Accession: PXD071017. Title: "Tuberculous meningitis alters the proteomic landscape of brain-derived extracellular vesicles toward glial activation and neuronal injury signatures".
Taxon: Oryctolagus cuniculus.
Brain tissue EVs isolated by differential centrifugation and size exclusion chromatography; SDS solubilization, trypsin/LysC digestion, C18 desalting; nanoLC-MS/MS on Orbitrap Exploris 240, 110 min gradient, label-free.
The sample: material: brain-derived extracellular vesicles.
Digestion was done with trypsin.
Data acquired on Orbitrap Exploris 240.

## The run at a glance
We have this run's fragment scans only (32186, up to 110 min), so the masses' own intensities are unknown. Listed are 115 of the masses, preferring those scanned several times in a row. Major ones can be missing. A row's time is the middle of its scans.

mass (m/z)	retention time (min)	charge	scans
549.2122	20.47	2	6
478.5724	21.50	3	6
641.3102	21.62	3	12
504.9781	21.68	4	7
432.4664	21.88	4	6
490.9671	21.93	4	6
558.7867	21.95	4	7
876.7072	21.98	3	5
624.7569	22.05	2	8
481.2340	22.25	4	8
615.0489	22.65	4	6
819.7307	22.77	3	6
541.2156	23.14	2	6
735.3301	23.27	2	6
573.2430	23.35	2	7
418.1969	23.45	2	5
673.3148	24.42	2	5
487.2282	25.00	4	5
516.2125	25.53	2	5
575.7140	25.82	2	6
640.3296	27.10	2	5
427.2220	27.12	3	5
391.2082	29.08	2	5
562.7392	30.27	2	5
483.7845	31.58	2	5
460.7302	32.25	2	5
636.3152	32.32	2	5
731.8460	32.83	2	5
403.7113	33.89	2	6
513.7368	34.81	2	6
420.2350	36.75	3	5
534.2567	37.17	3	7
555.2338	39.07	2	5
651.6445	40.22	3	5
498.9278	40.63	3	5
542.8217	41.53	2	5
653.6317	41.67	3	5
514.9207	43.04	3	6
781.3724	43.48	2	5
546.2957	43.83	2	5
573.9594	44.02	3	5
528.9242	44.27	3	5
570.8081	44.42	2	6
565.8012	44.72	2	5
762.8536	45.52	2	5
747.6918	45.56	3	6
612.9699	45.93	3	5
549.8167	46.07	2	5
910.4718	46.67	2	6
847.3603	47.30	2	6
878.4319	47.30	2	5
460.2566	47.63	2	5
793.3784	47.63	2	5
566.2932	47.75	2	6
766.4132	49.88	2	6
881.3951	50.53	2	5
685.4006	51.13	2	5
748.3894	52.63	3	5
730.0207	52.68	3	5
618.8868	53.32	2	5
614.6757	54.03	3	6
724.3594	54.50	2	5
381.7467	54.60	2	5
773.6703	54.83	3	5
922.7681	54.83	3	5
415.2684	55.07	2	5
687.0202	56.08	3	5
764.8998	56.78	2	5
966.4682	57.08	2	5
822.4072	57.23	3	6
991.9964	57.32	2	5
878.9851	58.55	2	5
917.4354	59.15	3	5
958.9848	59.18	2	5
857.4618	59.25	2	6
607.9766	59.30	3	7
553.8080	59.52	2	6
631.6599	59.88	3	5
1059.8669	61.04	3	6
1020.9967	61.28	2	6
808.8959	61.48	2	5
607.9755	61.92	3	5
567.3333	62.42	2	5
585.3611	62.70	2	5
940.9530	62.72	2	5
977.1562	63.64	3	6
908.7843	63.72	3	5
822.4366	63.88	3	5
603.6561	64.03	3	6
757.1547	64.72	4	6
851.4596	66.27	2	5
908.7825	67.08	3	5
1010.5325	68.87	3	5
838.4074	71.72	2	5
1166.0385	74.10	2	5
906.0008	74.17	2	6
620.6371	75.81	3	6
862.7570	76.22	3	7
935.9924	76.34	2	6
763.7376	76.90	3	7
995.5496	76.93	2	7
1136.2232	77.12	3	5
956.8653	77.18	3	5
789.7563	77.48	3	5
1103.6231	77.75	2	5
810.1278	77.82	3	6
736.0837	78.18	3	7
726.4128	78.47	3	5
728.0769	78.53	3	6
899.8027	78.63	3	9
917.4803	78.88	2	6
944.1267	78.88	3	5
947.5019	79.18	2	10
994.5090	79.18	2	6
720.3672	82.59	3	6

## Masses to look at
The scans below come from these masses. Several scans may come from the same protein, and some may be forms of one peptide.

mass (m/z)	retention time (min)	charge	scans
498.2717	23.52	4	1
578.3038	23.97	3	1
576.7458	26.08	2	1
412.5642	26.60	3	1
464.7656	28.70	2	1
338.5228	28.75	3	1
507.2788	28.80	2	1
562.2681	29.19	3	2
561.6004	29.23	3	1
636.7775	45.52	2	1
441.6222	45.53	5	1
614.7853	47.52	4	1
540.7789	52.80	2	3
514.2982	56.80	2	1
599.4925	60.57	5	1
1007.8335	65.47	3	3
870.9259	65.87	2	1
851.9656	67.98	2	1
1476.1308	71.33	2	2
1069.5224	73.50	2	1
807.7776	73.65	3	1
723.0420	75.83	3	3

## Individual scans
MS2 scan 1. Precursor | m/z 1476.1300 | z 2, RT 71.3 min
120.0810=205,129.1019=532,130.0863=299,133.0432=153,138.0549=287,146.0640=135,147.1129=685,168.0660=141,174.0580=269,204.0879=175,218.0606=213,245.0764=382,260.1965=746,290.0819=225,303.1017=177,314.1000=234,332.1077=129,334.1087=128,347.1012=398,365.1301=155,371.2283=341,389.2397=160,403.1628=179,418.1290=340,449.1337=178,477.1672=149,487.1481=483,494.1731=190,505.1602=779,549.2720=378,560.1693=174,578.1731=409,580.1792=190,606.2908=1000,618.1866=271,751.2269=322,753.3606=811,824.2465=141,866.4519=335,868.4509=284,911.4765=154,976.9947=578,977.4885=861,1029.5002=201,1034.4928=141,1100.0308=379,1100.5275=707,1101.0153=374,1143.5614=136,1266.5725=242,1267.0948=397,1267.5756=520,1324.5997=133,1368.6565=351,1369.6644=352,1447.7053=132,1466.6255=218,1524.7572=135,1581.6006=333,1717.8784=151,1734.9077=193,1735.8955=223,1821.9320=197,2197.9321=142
ID: unknown

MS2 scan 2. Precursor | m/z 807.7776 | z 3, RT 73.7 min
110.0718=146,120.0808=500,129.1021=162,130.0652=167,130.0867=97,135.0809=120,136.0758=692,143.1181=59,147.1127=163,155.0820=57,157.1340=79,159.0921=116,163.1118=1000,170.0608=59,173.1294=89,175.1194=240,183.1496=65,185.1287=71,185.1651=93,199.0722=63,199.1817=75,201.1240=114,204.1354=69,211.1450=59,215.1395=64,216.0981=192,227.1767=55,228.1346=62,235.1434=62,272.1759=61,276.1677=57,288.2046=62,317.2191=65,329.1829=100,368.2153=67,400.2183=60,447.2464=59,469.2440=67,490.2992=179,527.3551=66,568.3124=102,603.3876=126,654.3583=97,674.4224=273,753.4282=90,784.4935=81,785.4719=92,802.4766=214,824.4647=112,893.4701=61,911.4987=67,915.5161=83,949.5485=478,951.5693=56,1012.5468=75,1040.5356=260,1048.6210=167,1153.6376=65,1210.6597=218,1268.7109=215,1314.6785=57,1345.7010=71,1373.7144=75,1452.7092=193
ID: LRDPATVASELGYVFQAITLTR
Estimated probability: 99%
From: Uroporphyrinogen decarboxylase (UROD, G1SL80)
Ions assigned: 136.08 -> immonium Y | 120.08 -> immonium F | 949.55 -> y8 | 674.42 -> y6 | 1040.54 -> b10 | 175.12 -> y1 | 1210.66 -> b12 | 1268.71 -> y11 | 802.48 -> y7 | 490.30 -> y4 | 1048.62 -> y9 | 603.39 -> y5 | 201.12 -> internal TV | 824.46 -> b8 | 568.31 -> b11-H2O(2+) | 654.36 -> b6 | 753.43 -> b7 | 173.13 -> internal TV-CO | 157.13 -> internal AI-CO | 1012.55 -> a10 | 1373.71 -> b13 | 185.13 -> internal AI | 368.22 -> b7-H2O(2+) | 911.50 -> b9 | 1153.64 -> b11 | 215.14 -> internal IT | 447.25 -> b9-H2O(2+) | 276.17 -> y2

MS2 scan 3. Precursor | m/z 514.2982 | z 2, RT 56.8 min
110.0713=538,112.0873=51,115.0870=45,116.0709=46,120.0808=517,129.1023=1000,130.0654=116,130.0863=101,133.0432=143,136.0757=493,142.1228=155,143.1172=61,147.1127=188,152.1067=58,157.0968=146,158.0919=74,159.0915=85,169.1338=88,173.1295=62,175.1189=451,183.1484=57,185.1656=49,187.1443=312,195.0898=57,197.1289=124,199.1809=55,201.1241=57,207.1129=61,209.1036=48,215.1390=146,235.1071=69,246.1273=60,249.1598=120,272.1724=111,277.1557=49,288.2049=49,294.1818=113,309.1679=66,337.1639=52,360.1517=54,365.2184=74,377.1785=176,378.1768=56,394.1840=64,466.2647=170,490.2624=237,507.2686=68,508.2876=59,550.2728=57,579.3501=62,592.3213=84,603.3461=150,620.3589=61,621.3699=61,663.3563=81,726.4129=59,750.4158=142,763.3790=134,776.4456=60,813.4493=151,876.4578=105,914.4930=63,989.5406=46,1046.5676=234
ID: LTSFITAFK
Estimated probability: 90%
From: Cullin-2 (CUL2, G1T810)
Ions assigned: 129.10 -> y1-H2O | 120.08 -> immonium F | 187.14 -> a2 | 147.11 -> y1 | 466.26 -> y4 | 813.45 -> y7 | 215.14 -> b2 | 197.13 -> b2-H2O | 294.18 -> y2 | 130.09 -> y1-NH3 | 365.22 -> y3 | 914.49 -> y8 | 579.35 -> y5 | 726.41 -> y6 | 277.16 -> y2-NH3
Another precursor seems to contribute: GVAGAHGLLC(cam)LLSDR [z=3] - 157.10 -> b2 | 175.12 -> y1 | 377.18 -> y3 | 490.26 -> y4 | 550.27 -> b7 | 603.35 -> y5 | 663.36 -> b8 | 763.38 -> y6 | 776.45 -> b9 | 876.46 -> y7 | 989.54 -> y8 | 1046.57 -> y9

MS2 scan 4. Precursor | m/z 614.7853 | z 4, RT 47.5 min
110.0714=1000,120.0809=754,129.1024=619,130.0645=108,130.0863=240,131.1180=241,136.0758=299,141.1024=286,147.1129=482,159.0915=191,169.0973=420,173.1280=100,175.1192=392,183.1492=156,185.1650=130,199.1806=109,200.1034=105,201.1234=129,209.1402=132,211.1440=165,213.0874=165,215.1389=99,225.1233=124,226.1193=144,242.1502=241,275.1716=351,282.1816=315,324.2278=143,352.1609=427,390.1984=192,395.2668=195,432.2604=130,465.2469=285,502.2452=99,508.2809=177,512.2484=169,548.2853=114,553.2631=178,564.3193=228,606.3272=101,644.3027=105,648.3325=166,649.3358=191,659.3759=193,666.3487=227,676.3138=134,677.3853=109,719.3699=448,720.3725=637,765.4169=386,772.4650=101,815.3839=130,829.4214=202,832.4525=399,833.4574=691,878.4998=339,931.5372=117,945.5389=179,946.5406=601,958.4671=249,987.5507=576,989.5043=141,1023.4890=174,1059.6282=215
ID: no confident match
Some peaks fit a peptide that may have been co-isolated: APILIATDVASR [z=2] - 169.10 -> b2 | 175.12 -> y1 | 282.18 -> b3 | 395.27 -> b4 | 648.33 -> y6 | 719.37 -> y7 | 832.45 -> y8 | 945.54 -> y9

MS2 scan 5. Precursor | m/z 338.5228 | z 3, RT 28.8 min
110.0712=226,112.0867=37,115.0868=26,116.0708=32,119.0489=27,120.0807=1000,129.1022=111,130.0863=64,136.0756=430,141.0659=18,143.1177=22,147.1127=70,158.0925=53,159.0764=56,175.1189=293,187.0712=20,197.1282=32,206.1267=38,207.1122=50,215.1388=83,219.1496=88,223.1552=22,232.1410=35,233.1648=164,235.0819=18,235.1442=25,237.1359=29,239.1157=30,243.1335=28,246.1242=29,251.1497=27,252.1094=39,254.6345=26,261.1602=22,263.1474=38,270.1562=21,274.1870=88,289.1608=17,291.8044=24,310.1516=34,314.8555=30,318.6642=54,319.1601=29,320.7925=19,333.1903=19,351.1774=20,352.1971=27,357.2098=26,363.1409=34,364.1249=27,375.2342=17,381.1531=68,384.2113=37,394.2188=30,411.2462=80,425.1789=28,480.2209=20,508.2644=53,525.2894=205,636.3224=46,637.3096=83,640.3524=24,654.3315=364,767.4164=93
ID: VFLENHVR
Estimated probability: 99%
From: Cullin-2 (CUL2, G1T810)
Ions assigned: 120.08 -> immonium F | 654.33 -> y5 | 175.12 -> y1 | 110.07 -> immonium H | 525.29 -> y4 | 233.16 -> internal FL-CO | 767.42 -> y6 | 274.19 -> y2 | 219.15 -> a2 | 215.14 -> internal LE-CO | 637.31 -> y5-NH3 | 411.25 -> y3 | 381.15 -> internal ENH | 318.66 -> y5-H2O(2+) | 158.09 -> y1-NH3 | 508.26 -> y4-NH3 | 636.32 -> y5-H2O | 252.11 -> internal NH | 206.13 -> y3(2+) | 263.15 -> y4(2+) | 112.09 -> immonium R-NH3 | 384.21 -> y6(2+) | 363.14 -> internal ENH-H2O | 394.22 -> y3-NH3 | 319.16 -> y5-NH3(2+) | 237.14 -> internal HV | 243.13 -> internal LE | 254.63 -> y4-NH3(2+) | 261.16 -> internal FL | 480.22 -> internal ENHV | 351.18 -> internal NHV

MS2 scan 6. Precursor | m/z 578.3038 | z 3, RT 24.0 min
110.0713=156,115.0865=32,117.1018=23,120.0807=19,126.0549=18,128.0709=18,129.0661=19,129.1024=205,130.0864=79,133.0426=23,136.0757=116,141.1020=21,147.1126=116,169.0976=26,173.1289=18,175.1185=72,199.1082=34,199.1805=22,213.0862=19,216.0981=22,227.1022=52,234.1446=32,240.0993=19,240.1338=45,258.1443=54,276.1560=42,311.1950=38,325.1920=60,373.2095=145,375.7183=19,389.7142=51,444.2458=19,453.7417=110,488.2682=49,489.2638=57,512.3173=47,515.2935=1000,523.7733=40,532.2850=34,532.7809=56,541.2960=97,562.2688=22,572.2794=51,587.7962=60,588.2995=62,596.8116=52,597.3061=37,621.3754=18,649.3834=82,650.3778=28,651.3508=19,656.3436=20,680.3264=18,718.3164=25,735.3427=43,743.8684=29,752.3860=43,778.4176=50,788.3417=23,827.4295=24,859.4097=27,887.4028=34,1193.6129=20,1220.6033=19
ID: LRLEHEQASQPAPEK
Estimated probability: 99%
From: Dystrobrevin (DTNA, A0A5F9C316)
Ions assigned: 129.10 -> y1-H2O | 110.07 -> immonium H | 373.21 -> y3 | 147.11 -> y1 | 453.74 -> b7(2+) | 541.30 -> y5 | 649.38 -> b5 | 130.09 -> y1-NH3 | 588.30 -> b10-NH3(2+) | 587.80 -> b10-H2O(2+) | 325.19 -> b5(2+) | 489.26 -> b8(2+) | 532.78 -> b9(2+) | 258.14 -> y2-H2O | 596.81 -> b10(2+) | 389.71 -> b6(2+) | 778.42 -> b6 | 512.32 -> b4 | 276.16 -> y2 | 523.77 -> b9-H2O(2+) | 827.43 -> y8 | 651.35 -> y6-H2O | 444.25 -> y4

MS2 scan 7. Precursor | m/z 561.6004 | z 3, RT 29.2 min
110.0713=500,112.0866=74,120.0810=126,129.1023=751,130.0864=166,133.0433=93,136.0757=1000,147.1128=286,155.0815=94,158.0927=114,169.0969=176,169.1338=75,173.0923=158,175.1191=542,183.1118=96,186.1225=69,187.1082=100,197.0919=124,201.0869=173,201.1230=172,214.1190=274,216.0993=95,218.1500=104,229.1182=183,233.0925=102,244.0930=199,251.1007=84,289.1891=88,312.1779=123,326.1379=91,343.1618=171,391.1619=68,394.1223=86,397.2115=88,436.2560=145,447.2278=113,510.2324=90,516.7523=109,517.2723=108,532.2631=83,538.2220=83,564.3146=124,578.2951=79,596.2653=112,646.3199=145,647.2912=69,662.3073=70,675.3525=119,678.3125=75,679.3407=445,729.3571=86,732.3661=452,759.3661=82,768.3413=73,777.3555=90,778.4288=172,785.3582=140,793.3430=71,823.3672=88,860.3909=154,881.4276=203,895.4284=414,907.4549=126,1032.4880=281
ID: IDVEGHHYGPSSTQR
Estimated probability: 99%
From: Glycerophosphocholine cholinephosphodiesterase ENPP6 (ENPP6, G1T2A3)
Ions assigned: 136.08 -> immonium Y | 175.12 -> y1 | 110.07 -> immonium H | 732.37 -> y7 | 895.43 -> y8 | 1032.49 -> y9 | 229.12 -> b2 | 201.12 -> a2 | 785.36 -> y14(2+) | 675.35 -> y6 | 158.09 -> y1-NH3 | 516.75 -> y9(2+) | 578.30 -> y5 | 678.31 -> y12(2+) | 112.09 -> immonium R-NH3

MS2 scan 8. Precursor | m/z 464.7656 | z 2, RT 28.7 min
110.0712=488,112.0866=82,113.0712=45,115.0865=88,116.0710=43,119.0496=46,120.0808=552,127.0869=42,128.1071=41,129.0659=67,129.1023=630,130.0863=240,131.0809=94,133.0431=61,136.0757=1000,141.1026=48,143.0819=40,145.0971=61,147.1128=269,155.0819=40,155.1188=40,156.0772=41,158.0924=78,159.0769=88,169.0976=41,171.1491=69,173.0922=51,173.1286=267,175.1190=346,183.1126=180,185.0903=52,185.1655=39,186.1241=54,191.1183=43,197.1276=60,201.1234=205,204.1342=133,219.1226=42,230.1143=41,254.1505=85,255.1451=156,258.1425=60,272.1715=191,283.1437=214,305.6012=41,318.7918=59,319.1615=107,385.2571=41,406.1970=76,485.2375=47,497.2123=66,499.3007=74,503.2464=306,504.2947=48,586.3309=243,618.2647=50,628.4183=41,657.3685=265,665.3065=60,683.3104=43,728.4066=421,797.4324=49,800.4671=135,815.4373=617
ID: ISAASNIPR
Estimated probability: 99%
From: SH3 domain containing GRB2 like 3, endophilin A3 (SH3GL3, A0A5F9CMP3)
Ions assigned: 815.44 -> y8 | 728.41 -> y7 | 175.12 -> y1 | 173.13 -> a2 | 586.33 -> y5 | 201.12 -> b2 | 272.17 -> y2 | 183.11 -> b2-H2O | 255.15 -> y2-NH3 | 254.15 -> b3-H2O | 112.09 -> immonium R-NH3 | 158.09 -> y1-NH3 | 499.30 -> y4 | 797.43 -> y8-H2O | 385.26 -> y3 | 230.11 -> internal SAA

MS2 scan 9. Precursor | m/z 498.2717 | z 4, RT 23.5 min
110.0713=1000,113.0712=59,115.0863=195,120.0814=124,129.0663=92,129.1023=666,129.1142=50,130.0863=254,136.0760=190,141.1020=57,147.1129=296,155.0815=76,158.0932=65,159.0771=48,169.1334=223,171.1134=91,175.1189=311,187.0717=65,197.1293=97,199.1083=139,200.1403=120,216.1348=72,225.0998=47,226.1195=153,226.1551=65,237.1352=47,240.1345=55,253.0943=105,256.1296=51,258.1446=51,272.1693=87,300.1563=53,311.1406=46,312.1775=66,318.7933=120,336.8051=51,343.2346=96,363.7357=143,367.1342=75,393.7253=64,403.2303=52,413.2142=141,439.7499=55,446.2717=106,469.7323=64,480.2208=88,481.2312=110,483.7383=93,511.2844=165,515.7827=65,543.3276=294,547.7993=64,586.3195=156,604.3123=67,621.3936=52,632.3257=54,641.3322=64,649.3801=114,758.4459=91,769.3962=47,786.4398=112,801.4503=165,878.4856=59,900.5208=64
ID: unknown

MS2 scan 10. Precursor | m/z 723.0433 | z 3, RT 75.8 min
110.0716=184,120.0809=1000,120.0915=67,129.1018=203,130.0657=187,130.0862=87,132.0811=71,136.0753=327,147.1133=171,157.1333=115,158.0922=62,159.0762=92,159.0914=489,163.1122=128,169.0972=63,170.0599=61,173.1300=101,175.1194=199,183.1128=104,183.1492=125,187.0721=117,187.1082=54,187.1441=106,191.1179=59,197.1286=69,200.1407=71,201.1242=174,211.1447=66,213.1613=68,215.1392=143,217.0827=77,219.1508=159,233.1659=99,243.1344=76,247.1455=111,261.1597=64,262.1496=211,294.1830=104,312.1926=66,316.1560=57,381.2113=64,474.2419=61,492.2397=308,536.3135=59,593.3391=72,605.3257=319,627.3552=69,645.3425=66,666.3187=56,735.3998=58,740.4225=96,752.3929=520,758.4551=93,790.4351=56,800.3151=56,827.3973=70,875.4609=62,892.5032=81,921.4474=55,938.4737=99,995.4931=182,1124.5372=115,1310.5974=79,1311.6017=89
ID: FVSPLTLVADEGWFITESR
Estimated probability: 99%
From: Glycerophosphocholine cholinephosphodiesterase ENPP6 (ENPP6, G1T2A3)
Ions assigned: 120.08 -> immonium F | 752.39 -> y6 | 159.09 -> immonium W | 605.33 -> y5 | 492.24 -> y4 | 262.15 -> y2 | 175.12 -> y1 | 995.49 -> y8 | 219.15 -> a2 | 215.14 -> internal LT | 183.15 -> internal PL-CO | 187.07 -> internal AD | 1124.54 -> y9 | 247.15 -> b2 | 187.14 -> internal LT-CO | 294.18 -> internal PLT-H2O | 938.47 -> y7 | 233.17 -> internal FI-CO | 740.42 -> b7-H2O | 758.46 -> b7 | 159.08 -> internal AD-CO | 1311.60 -> y11 13C | 1310.60 -> y11 | 217.08 -> internal ES | 627.36 -> b6-H2O | 197.13 -> internal LT-H2O | 213.16 -> internal LV | 312.19 -> internal PLT | 211.14 -> internal PL | 261.16 -> internal FI | 169.10 -> internal VS-H2O | 158.09 -> y1-NH3 | 921.45 -> y7-NH3 | 187.11 -> internal VS

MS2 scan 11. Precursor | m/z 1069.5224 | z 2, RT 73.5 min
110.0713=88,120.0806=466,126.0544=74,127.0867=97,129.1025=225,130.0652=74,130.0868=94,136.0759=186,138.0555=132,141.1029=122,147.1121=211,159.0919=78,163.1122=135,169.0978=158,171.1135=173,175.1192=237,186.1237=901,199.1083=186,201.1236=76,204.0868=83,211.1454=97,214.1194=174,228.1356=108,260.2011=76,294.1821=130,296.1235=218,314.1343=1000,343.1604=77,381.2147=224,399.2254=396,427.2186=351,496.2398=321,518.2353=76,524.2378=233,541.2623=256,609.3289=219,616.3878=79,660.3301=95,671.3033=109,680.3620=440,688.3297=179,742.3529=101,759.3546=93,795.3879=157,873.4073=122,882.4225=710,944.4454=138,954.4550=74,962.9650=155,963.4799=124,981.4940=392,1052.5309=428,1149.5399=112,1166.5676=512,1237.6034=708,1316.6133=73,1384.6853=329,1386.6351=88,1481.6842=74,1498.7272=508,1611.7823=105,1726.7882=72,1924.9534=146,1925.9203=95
ID: NVPTDINFANAVSDALDSFK
Estimated probability: 99%
From: Glycerophosphocholine cholinephosphodiesterase ENPP6 (ENPP6, G1T2A3)
Ions assigned: 314.13 -> internal PTD | 186.12 -> a2 | 882.42 -> y8 | 1237.60 -> y12 | 1166.57 -> y11 | 1498.73 -> y14 | 120.08 -> immonium F | 680.36 -> y6 | 1052.53 -> y10 | 981.49 -> y9 | 427.22 -> internal PTDI | 1384.69 -> y13 | 496.24 -> y4 | 541.26 -> internal PTDIN | 129.10 -> y1-H2O | 381.21 -> y3 | 609.33 -> y5 | 296.12 -> internal PTD-H2O | 147.11 -> y1 | 199.11 -> internal PT | 688.33 -> internal PTDINF | 214.12 -> b2 | 171.11 -> internal AV | 795.39 -> y7 | 962.97 -> y18(2+) | 1924.95 -> y18 | 294.18 -> y2 | 963.48 -> y9-H2O | 1149.54 -> y11-NH3 | 228.14 -> internal IN | 1611.78 -> y15 | 130.09 -> y1-NH3 | 343.16 -> internal DIN | 954.46 -> b9-H2O | 1481.68 -> y14-NH3

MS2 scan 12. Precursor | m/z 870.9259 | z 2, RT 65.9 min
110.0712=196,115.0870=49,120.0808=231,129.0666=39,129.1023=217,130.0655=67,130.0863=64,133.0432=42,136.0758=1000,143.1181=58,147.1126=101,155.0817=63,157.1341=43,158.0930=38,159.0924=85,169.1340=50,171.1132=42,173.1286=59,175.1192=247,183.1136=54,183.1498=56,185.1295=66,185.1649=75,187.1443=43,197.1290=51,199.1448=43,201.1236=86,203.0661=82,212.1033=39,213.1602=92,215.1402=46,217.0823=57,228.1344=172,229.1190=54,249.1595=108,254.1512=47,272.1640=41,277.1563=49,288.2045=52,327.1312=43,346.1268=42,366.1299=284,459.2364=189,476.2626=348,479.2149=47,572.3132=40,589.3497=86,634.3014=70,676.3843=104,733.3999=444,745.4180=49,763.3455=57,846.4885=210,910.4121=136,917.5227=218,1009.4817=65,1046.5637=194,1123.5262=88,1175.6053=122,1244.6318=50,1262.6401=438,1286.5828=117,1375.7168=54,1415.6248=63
ID: SDYISEEALGSLPGFR
Estimated probability: 99%
From: Glycerophosphocholine cholinephosphodiesterase ENPP6 (ENPP6, G1T2A3)
Ions assigned: 136.08 -> immonium Y | 733.40 -> y7 | 1262.64 -> y12 | 476.26 -> y4 | 366.13 -> b3 | 175.12 -> y1 | 120.08 -> immonium F | 917.52 -> y9 | 846.49 -> y8 | 1046.56 -> y10 | 459.24 -> y4-NH3 | 1175.61 -> y11 | 249.16 -> internal YI-CO | 676.38 -> y6 | 201.12 -> internal IS | 589.35 -> y5 | 203.07 -> b2 | 185.13 -> internal AL | 155.08 -> internal PG | 173.13 -> internal IS-CO | 143.12 -> internal LG-CO | 217.08 -> internal SE | 1375.72 -> y13 | 183.11 -> internal IS-H2O | 1244.63 -> y12-H2O | 277.16 -> internal YI | 479.21 -> b4 | 157.13 -> internal AL-CO | 171.11 -> internal LG | 346.13 -> internal SEE | 158.09 -> y1-NH3
Another precursor seems to contribute: LNVEYNVFEGLEC(cam)R [z=2] - 228.13 -> b2 | 634.30 -> y5 | 763.35 -> y6 | 910.41 -> y7 | 1009.48 -> y8 | 1123.53 -> y9 | 1286.58 -> y10 | 1415.62 -> y11

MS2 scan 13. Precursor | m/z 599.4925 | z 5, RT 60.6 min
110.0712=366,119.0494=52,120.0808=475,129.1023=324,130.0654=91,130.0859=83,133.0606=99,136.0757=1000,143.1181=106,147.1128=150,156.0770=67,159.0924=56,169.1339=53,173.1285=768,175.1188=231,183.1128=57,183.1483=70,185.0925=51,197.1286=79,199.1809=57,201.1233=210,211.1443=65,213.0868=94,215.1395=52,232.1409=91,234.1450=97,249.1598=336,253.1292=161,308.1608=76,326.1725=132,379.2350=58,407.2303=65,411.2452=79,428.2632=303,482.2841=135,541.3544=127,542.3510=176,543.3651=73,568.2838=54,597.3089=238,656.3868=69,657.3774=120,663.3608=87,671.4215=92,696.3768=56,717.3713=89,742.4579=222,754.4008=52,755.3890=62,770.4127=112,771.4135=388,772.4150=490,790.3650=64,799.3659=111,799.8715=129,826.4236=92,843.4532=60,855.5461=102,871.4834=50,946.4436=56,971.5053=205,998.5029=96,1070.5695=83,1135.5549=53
ID: YIANLGHGLYPDMDPEHVGAFVDAVHR
Estimated probability: 90%
From: Uroporphyrinogen decarboxylase (UROD, G1SL80)
Ions assigned: 136.08 -> immonium Y | 120.08 -> immonium F | 110.07 -> immonium H | 249.16 -> a2 | 597.31 -> y5 | 175.12 -> y1 | 971.51 -> y9 | 482.28 -> y4 | 826.42 -> b8 | 717.37 -> y13(2+) | 1070.57 -> y10 | 411.25 -> y3 | 843.45 -> y7 | 946.44 -> y17(2+) | 696.38 -> y6

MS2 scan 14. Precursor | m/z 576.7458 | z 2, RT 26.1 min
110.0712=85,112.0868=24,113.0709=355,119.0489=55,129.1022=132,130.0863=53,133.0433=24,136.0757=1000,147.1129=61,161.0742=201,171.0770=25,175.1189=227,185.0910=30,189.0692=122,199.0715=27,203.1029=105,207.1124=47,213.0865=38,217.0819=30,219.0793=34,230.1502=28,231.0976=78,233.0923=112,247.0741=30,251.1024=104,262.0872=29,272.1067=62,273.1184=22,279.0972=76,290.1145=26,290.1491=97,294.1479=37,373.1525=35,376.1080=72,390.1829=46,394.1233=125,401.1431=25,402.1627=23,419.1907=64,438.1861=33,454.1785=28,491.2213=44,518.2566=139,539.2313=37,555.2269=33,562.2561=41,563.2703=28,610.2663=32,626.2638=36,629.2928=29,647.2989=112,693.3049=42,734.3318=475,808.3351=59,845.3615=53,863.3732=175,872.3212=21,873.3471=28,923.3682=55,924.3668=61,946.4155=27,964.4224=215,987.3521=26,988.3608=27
ID: GMTESEVEDR
Estimated probability: 99%
From: Cullin-2 (CUL2, G1T810)
Ions assigned: 734.33 -> y6 | 175.12 -> y1 | 964.42 -> y8 | 161.07 -> a2 | 863.37 -> y7 | 518.26 -> y4 | 189.07 -> b2 | 647.30 -> y5 | 290.15 -> y2 | 419.19 -> y3 | 272.11 -> b3-H2O | 845.36 -> y7-H2O | 539.23 -> y9-H2O(2+) | 629.29 -> y5-H2O | 946.42 -> y8-H2O | 290.11 -> b3 | 112.09 -> immonium R-NH3 | 402.16 -> y3-NH3 | 273.12 -> y2-NH3
Another precursor seems to contribute: YDDMATC(cam)M(ox)K [z=2] - 147.11 -> y1 | 279.10 -> b2 | 294.15 -> y2 | 394.12 -> b3 | 454.18 -> y3 | 555.23 -> y4 | 626.26 -> y5 | 987.35 -> y8

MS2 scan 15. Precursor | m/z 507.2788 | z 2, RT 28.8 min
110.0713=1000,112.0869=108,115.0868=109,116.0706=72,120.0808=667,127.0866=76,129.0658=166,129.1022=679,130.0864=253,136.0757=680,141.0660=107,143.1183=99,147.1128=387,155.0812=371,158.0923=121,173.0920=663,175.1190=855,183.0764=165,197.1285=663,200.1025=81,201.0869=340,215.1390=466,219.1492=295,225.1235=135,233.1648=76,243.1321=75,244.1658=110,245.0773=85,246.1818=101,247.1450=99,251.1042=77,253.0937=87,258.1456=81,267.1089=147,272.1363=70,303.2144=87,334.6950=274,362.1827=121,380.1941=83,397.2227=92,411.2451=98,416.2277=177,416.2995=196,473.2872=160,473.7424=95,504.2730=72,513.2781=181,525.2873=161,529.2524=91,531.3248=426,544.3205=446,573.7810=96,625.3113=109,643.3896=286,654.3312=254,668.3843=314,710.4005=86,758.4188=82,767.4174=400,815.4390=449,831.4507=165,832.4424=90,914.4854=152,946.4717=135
The same neutral mass as scan 5, at another charge and at about the same time. Recurring here: scan 5's y1, y3, y4, y5 and y6.
ID: VFLENHVR
Estimated probability: 99%
From: Cullin-2 (CUL2, G1T810)
Ions assigned: 110.07 -> immonium H | 175.12 -> y1 | 120.08 -> immonium F | 767.42 -> y6 | 219.15 -> a2 | 654.33 -> y5 | 525.29 -> y4 | 914.49 -> y7 | 158.09 -> y1-NH3 | 112.09 -> immonium R-NH3 | 247.15 -> b2 | 411.25 -> y3

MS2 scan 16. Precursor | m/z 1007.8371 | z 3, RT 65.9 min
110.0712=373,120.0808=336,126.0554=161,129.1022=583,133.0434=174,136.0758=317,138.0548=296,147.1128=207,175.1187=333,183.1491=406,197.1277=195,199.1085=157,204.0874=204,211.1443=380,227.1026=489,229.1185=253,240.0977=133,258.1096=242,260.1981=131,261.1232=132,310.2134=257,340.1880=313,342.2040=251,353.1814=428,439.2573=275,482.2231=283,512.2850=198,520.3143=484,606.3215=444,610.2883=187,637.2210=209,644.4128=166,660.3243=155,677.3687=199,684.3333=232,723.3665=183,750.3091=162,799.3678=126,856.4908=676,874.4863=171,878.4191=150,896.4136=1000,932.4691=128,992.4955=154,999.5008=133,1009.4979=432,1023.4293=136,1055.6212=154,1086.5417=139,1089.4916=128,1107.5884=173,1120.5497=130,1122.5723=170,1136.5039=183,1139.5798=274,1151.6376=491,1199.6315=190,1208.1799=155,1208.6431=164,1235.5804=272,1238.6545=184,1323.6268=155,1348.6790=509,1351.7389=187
ID: unassigned

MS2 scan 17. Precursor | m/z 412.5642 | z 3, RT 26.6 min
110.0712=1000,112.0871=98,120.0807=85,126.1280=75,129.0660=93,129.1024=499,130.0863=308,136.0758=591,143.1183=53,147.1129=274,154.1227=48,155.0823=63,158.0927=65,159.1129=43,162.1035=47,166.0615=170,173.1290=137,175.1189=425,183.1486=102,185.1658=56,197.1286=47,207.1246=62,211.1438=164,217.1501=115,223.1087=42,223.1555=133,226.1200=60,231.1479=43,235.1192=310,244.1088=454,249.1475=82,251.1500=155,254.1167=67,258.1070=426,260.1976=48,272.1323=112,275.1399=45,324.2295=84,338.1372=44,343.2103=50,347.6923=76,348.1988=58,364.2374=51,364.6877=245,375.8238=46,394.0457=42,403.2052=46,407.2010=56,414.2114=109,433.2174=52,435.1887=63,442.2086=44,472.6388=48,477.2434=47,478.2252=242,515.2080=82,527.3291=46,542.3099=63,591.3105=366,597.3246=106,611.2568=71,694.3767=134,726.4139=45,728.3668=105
ID: KYLHPSSYIK
Estimated probability: 90%
From: Cullin-2 (CUL2, G1T810)
Ions assigned: 110.07 -> immonium H | 136.08 -> immonium Y | 129.10 -> y1-H2O | 130.09 -> y1-NH3 | 147.11 -> y1 | 694.38 -> y6 | 414.21 -> internal YLH | 597.32 -> y5 | 347.69 -> y6(2+) | 542.31 -> b4 | 435.19 -> internal PSSY | 260.20 -> y2 | 275.14 -> b2-NH3 | 338.14 -> internal SSY

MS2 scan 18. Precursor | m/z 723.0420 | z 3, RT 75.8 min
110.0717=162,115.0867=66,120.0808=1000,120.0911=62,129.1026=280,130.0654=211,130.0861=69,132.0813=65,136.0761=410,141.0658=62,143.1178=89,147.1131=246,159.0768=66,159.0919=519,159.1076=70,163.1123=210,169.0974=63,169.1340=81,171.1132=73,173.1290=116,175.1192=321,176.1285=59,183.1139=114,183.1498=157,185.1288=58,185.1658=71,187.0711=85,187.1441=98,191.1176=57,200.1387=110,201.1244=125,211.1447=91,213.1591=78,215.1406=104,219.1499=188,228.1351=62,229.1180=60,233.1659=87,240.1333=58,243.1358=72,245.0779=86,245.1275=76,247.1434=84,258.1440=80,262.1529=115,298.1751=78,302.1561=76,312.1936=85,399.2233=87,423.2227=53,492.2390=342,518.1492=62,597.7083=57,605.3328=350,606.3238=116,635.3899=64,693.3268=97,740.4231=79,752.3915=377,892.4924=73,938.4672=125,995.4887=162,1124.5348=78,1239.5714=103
Same precursor as scan 10 and at about the same time. Shared peaks include that scan's y1, y2, y4, y5, y6, y7, y8 and y9.
ID: FVSPLTLVADEGWFITESR
Estimated probability: 99%
From: Glycerophosphocholine cholinephosphodiesterase ENPP6 (ENPP6, G1T2A3)
Ions assigned: 120.08 -> immonium F | 159.09 -> immonium W | 752.39 -> y6 | 605.33 -> y5 | 492.24 -> y4 | 175.12 -> y1 | 219.15 -> a2 | 995.49 -> y8 | 183.15 -> internal PL-CO | 938.47 -> y7 | 262.15 -> y2 | 215.14 -> internal LT | 1239.57 -> y10 | 187.14 -> internal LT-CO | 211.14 -> internal PL | 143.12 -> internal VA-CO | 399.22 -> internal SPLT | 245.08 -> internal DE | 312.19 -> internal PLT | 187.07 -> internal AD | 247.14 -> b2 | 740.42 -> b7-H2O | 1124.53 -> y9 | 298.18 -> internal SPL | 213.16 -> internal LV | 245.13 -> y2-NH3 | 171.11 -> internal VA | 185.17 -> internal LV-CO | 159.08 -> internal AD-CO

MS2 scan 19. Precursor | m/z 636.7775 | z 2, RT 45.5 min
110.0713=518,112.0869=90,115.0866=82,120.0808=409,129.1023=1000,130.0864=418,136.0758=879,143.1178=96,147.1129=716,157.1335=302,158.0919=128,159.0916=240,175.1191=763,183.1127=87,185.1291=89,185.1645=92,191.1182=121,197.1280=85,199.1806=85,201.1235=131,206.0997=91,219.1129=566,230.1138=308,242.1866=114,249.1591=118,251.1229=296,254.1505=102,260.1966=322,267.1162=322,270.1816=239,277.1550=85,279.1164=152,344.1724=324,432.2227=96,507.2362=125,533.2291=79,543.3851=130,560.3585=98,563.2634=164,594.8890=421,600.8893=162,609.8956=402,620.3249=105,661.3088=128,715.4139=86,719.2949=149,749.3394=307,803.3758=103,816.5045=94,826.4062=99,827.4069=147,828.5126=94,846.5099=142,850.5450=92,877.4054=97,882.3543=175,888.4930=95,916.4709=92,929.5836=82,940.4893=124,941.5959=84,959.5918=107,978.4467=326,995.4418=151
ID: YMTQWMQER
Estimated probability: 99%
From: Glycerophosphocholine cholinephosphodiesterase ENPP6 (ENPP6, G1T2A3)
Ions assigned: 136.08 -> immonium Y | 175.12 -> y1 | 978.45 -> y7 | 267.12 -> a2 | 749.34 -> y5 | 159.09 -> immonium W | 563.26 -> y4 | 158.09 -> y1-NH3 | 877.41 -> y6 | 432.22 -> y3 | 112.09 -> immonium R-NH3

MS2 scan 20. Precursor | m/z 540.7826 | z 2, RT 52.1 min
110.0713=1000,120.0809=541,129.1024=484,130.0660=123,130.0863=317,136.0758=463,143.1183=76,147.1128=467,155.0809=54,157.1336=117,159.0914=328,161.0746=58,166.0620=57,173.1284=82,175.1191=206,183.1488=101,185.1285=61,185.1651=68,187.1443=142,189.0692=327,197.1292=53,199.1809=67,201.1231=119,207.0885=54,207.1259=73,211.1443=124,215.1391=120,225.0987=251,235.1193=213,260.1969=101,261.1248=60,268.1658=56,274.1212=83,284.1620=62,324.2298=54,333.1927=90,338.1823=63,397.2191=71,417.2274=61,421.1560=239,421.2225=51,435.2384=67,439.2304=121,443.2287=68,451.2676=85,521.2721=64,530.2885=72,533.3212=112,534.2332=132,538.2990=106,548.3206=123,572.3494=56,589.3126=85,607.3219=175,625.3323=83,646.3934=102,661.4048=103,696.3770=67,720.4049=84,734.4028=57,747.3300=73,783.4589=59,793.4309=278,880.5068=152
ID: MGVPYC(cam)ILK
Estimated probability: 99%
From: Large ribosomal subunit protein eL8 (RPL7A, G1STW0)
Ions assigned: 129.10 -> y1-H2O | 147.11 -> y1 | 136.08 -> immonium Y | 189.07 -> b2 | 130.09 -> y1-NH3 | 793.43 -> y6 | 421.16 -> internal PYC(cam) | 533.32 -> y4 | 260.20 -> y2 | 397.22 -> y6(2+) | 696.38 -> y5 | 161.07 -> a2
Another precursor seems to contribute: HSTLVSIPHSLLWK [z=3] - 225.10 -> b2 | 333.19 -> y2 | 439.23 -> b4 | 538.30 -> b5 | 625.33 -> b6 | 646.39 -> y5 | 783.46 -> y6 | 880.51 -> y7

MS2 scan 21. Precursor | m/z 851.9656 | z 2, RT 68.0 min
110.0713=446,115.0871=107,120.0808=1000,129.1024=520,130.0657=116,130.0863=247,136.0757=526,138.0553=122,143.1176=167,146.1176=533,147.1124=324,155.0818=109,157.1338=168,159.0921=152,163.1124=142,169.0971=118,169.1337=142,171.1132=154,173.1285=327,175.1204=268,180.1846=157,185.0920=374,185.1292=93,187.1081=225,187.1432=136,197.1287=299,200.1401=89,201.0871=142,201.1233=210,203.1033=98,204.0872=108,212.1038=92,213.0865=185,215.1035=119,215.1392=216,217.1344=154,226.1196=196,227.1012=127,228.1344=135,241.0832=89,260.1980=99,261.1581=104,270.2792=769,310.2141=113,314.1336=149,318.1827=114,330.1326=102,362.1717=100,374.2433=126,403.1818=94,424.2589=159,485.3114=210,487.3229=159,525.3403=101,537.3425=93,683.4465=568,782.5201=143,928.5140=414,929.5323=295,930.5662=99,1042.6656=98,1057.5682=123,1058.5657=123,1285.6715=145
ID: TTEAEEIFVPVLNIK
Estimated probability: 99%
From: Exopolyphosphatase PRUNE1 (PRUNE1, G1SMB8)
Ions assigned: 120.08 -> immonium F | 683.45 -> y6 | 129.10 -> y1-H2O | 185.09 -> b2-H2O | 147.11 -> y1 | 130.09 -> y1-NH3 | 424.26 -> internal PVLN | 487.32 -> y4 | 314.13 -> b3-H2O | 782.52 -> y7 | 374.24 -> y3 | 310.21 -> internal PVL | 330.13 -> internal EAE | 260.20 -> y2 | 1042.67 -> y9 | 203.10 -> b2 | 403.18 -> b4 | 537.34 -> internal PVLNI

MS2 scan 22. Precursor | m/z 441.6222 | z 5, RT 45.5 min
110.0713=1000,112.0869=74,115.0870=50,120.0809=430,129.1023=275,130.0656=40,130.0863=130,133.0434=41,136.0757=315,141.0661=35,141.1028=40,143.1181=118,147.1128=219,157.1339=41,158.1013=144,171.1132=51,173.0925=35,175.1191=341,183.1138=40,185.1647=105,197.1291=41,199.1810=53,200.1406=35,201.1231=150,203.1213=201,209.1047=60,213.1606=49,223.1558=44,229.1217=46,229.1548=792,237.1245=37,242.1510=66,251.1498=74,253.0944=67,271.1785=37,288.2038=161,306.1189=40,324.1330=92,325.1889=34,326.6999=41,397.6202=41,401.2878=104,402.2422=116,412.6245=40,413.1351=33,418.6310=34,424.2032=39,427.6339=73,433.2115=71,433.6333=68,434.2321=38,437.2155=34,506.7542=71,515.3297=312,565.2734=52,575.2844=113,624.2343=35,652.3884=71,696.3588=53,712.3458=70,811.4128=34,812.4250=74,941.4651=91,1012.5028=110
ID: MVADHLQFLHAEC(cam)HNIIR
Estimated probability: 99%
From: Cullin-2 (CUL2, G1T810)
Ions assigned: 110.07 -> immonium H | 120.08 -> immonium F | 175.12 -> y1 | 515.33 -> y4 | 203.12 -> a2 | 288.20 -> y2 | 143.12 -> internal VA-CO | 575.28 -> y9(2+) | 1012.50 -> y8 | 401.29 -> y3 | 324.13 -> internal ADH | 941.47 -> y7 | 812.43 -> y6 | 251.15 -> internal HL | 112.09 -> immonium R-NH3 | 652.39 -> y5 | 506.75 -> y8(2+) | 253.09 -> internal DH | 242.15 -> internal LQ | 209.10 -> internal HA | 696.36 -> y11-H2O(2+) | 171.11 -> internal VA | 223.16 -> internal HL-CO | 326.70 -> y5(2+) | 133.04 -> immonium C(cam) | 271.18 -> y2-NH3 | 437.22 -> internal ADHL

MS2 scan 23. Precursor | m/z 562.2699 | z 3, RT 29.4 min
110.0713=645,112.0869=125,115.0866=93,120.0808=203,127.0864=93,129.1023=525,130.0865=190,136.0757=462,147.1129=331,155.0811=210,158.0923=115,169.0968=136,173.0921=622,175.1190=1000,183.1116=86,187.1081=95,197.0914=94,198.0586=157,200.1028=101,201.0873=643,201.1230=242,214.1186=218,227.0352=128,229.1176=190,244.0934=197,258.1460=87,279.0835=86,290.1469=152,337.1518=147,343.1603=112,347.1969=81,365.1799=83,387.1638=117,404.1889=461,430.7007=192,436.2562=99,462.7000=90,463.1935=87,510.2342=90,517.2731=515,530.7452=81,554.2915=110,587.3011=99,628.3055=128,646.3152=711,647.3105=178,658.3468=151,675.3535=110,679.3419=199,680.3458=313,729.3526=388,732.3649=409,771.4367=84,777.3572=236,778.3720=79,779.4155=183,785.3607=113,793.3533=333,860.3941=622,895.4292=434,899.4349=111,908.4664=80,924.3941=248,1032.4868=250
ID: IDVEGHHYGPSSTQR as its M+2 isotope
Estimated probability: 99%
From: Glycerophosphocholine cholinephosphodiesterase ENPP6 (ENPP6, G1T2A3)
Ions assigned: 175.12 -> y1 | 110.07 -> immonium H | 136.08 -> immonium Y | 895.43 -> y8 | 732.36 -> y7 | 1032.49 -> y9 | 201.12 -> a2 | 229.12 -> b2 | 112.09 -> immonium R-NH3 | 158.09 -> y1-NH3 | 785.36 -> y14(2+)

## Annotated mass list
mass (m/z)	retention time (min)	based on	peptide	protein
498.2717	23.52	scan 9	unknown	-
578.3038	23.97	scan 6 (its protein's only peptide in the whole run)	LRLEHEQASQPAPEK	DTNA (rests on one peptide)
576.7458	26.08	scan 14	GMTESEVEDR	CUL2
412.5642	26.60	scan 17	KYLHPSSYIK	CUL2
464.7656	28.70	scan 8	ISAASNIPR	SH3GL3
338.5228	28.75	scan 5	VFLENHVR	CUL2
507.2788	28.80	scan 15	VFLENHVR	CUL2
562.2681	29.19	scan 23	IDVEGHHYGPSSTQR as its M+2 isotope	ENPP6
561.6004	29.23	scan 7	IDVEGHHYGPSSTQR	ENPP6
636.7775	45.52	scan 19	YMTQWMQER	ENPP6
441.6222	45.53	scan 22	MVADHLQFLHAEC(cam)HNIIR	CUL2
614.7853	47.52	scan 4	unknown	-
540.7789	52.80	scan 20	MGVPYC(cam)ILK	RPL7A
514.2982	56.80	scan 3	LTSFITAFK	CUL2
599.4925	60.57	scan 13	YIANLGHGLYPDMDPEHVGAFVDAVHR	UROD
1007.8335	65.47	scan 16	unknown	-
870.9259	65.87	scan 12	SDYISEEALGSLPGFR	ENPP6
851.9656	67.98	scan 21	TTEAEEIFVPVLNIK	PRUNE1
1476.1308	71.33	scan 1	unknown	-
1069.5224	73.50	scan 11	NVPTDINFANAVSDALDSFK	ENPP6
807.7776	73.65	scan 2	LRDPATVASELGYVFQAITLTR	UROD
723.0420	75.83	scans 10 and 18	FVSPLTLVADEGWFITESR	ENPP6

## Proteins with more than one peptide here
- Scans 2 and 13: 2 peptides of Uroporphyrinogen decarboxylase (UROD, G1SL80). These scans cover residues 121-142 and 333-359 of its 367 residues.
- Scans 3, 5, 14, 15, 17 and 22: 5 peptides of Cullin-2 (CUL2, G1T810). These scans cover residues 63-70, 252-261, 270-287 and 405-423 of its 745 residues.
- Scans 7, 10, 11, 12, 18, 19 and 23: 5 peptides of Glycerophosphocholine cholinephosphodiesterase ENPP6 (ENPP6, G1T2A3). These scans cover residues 36-51, 159-178, 192-206, 219-227 and 315-333 of its 441 residues.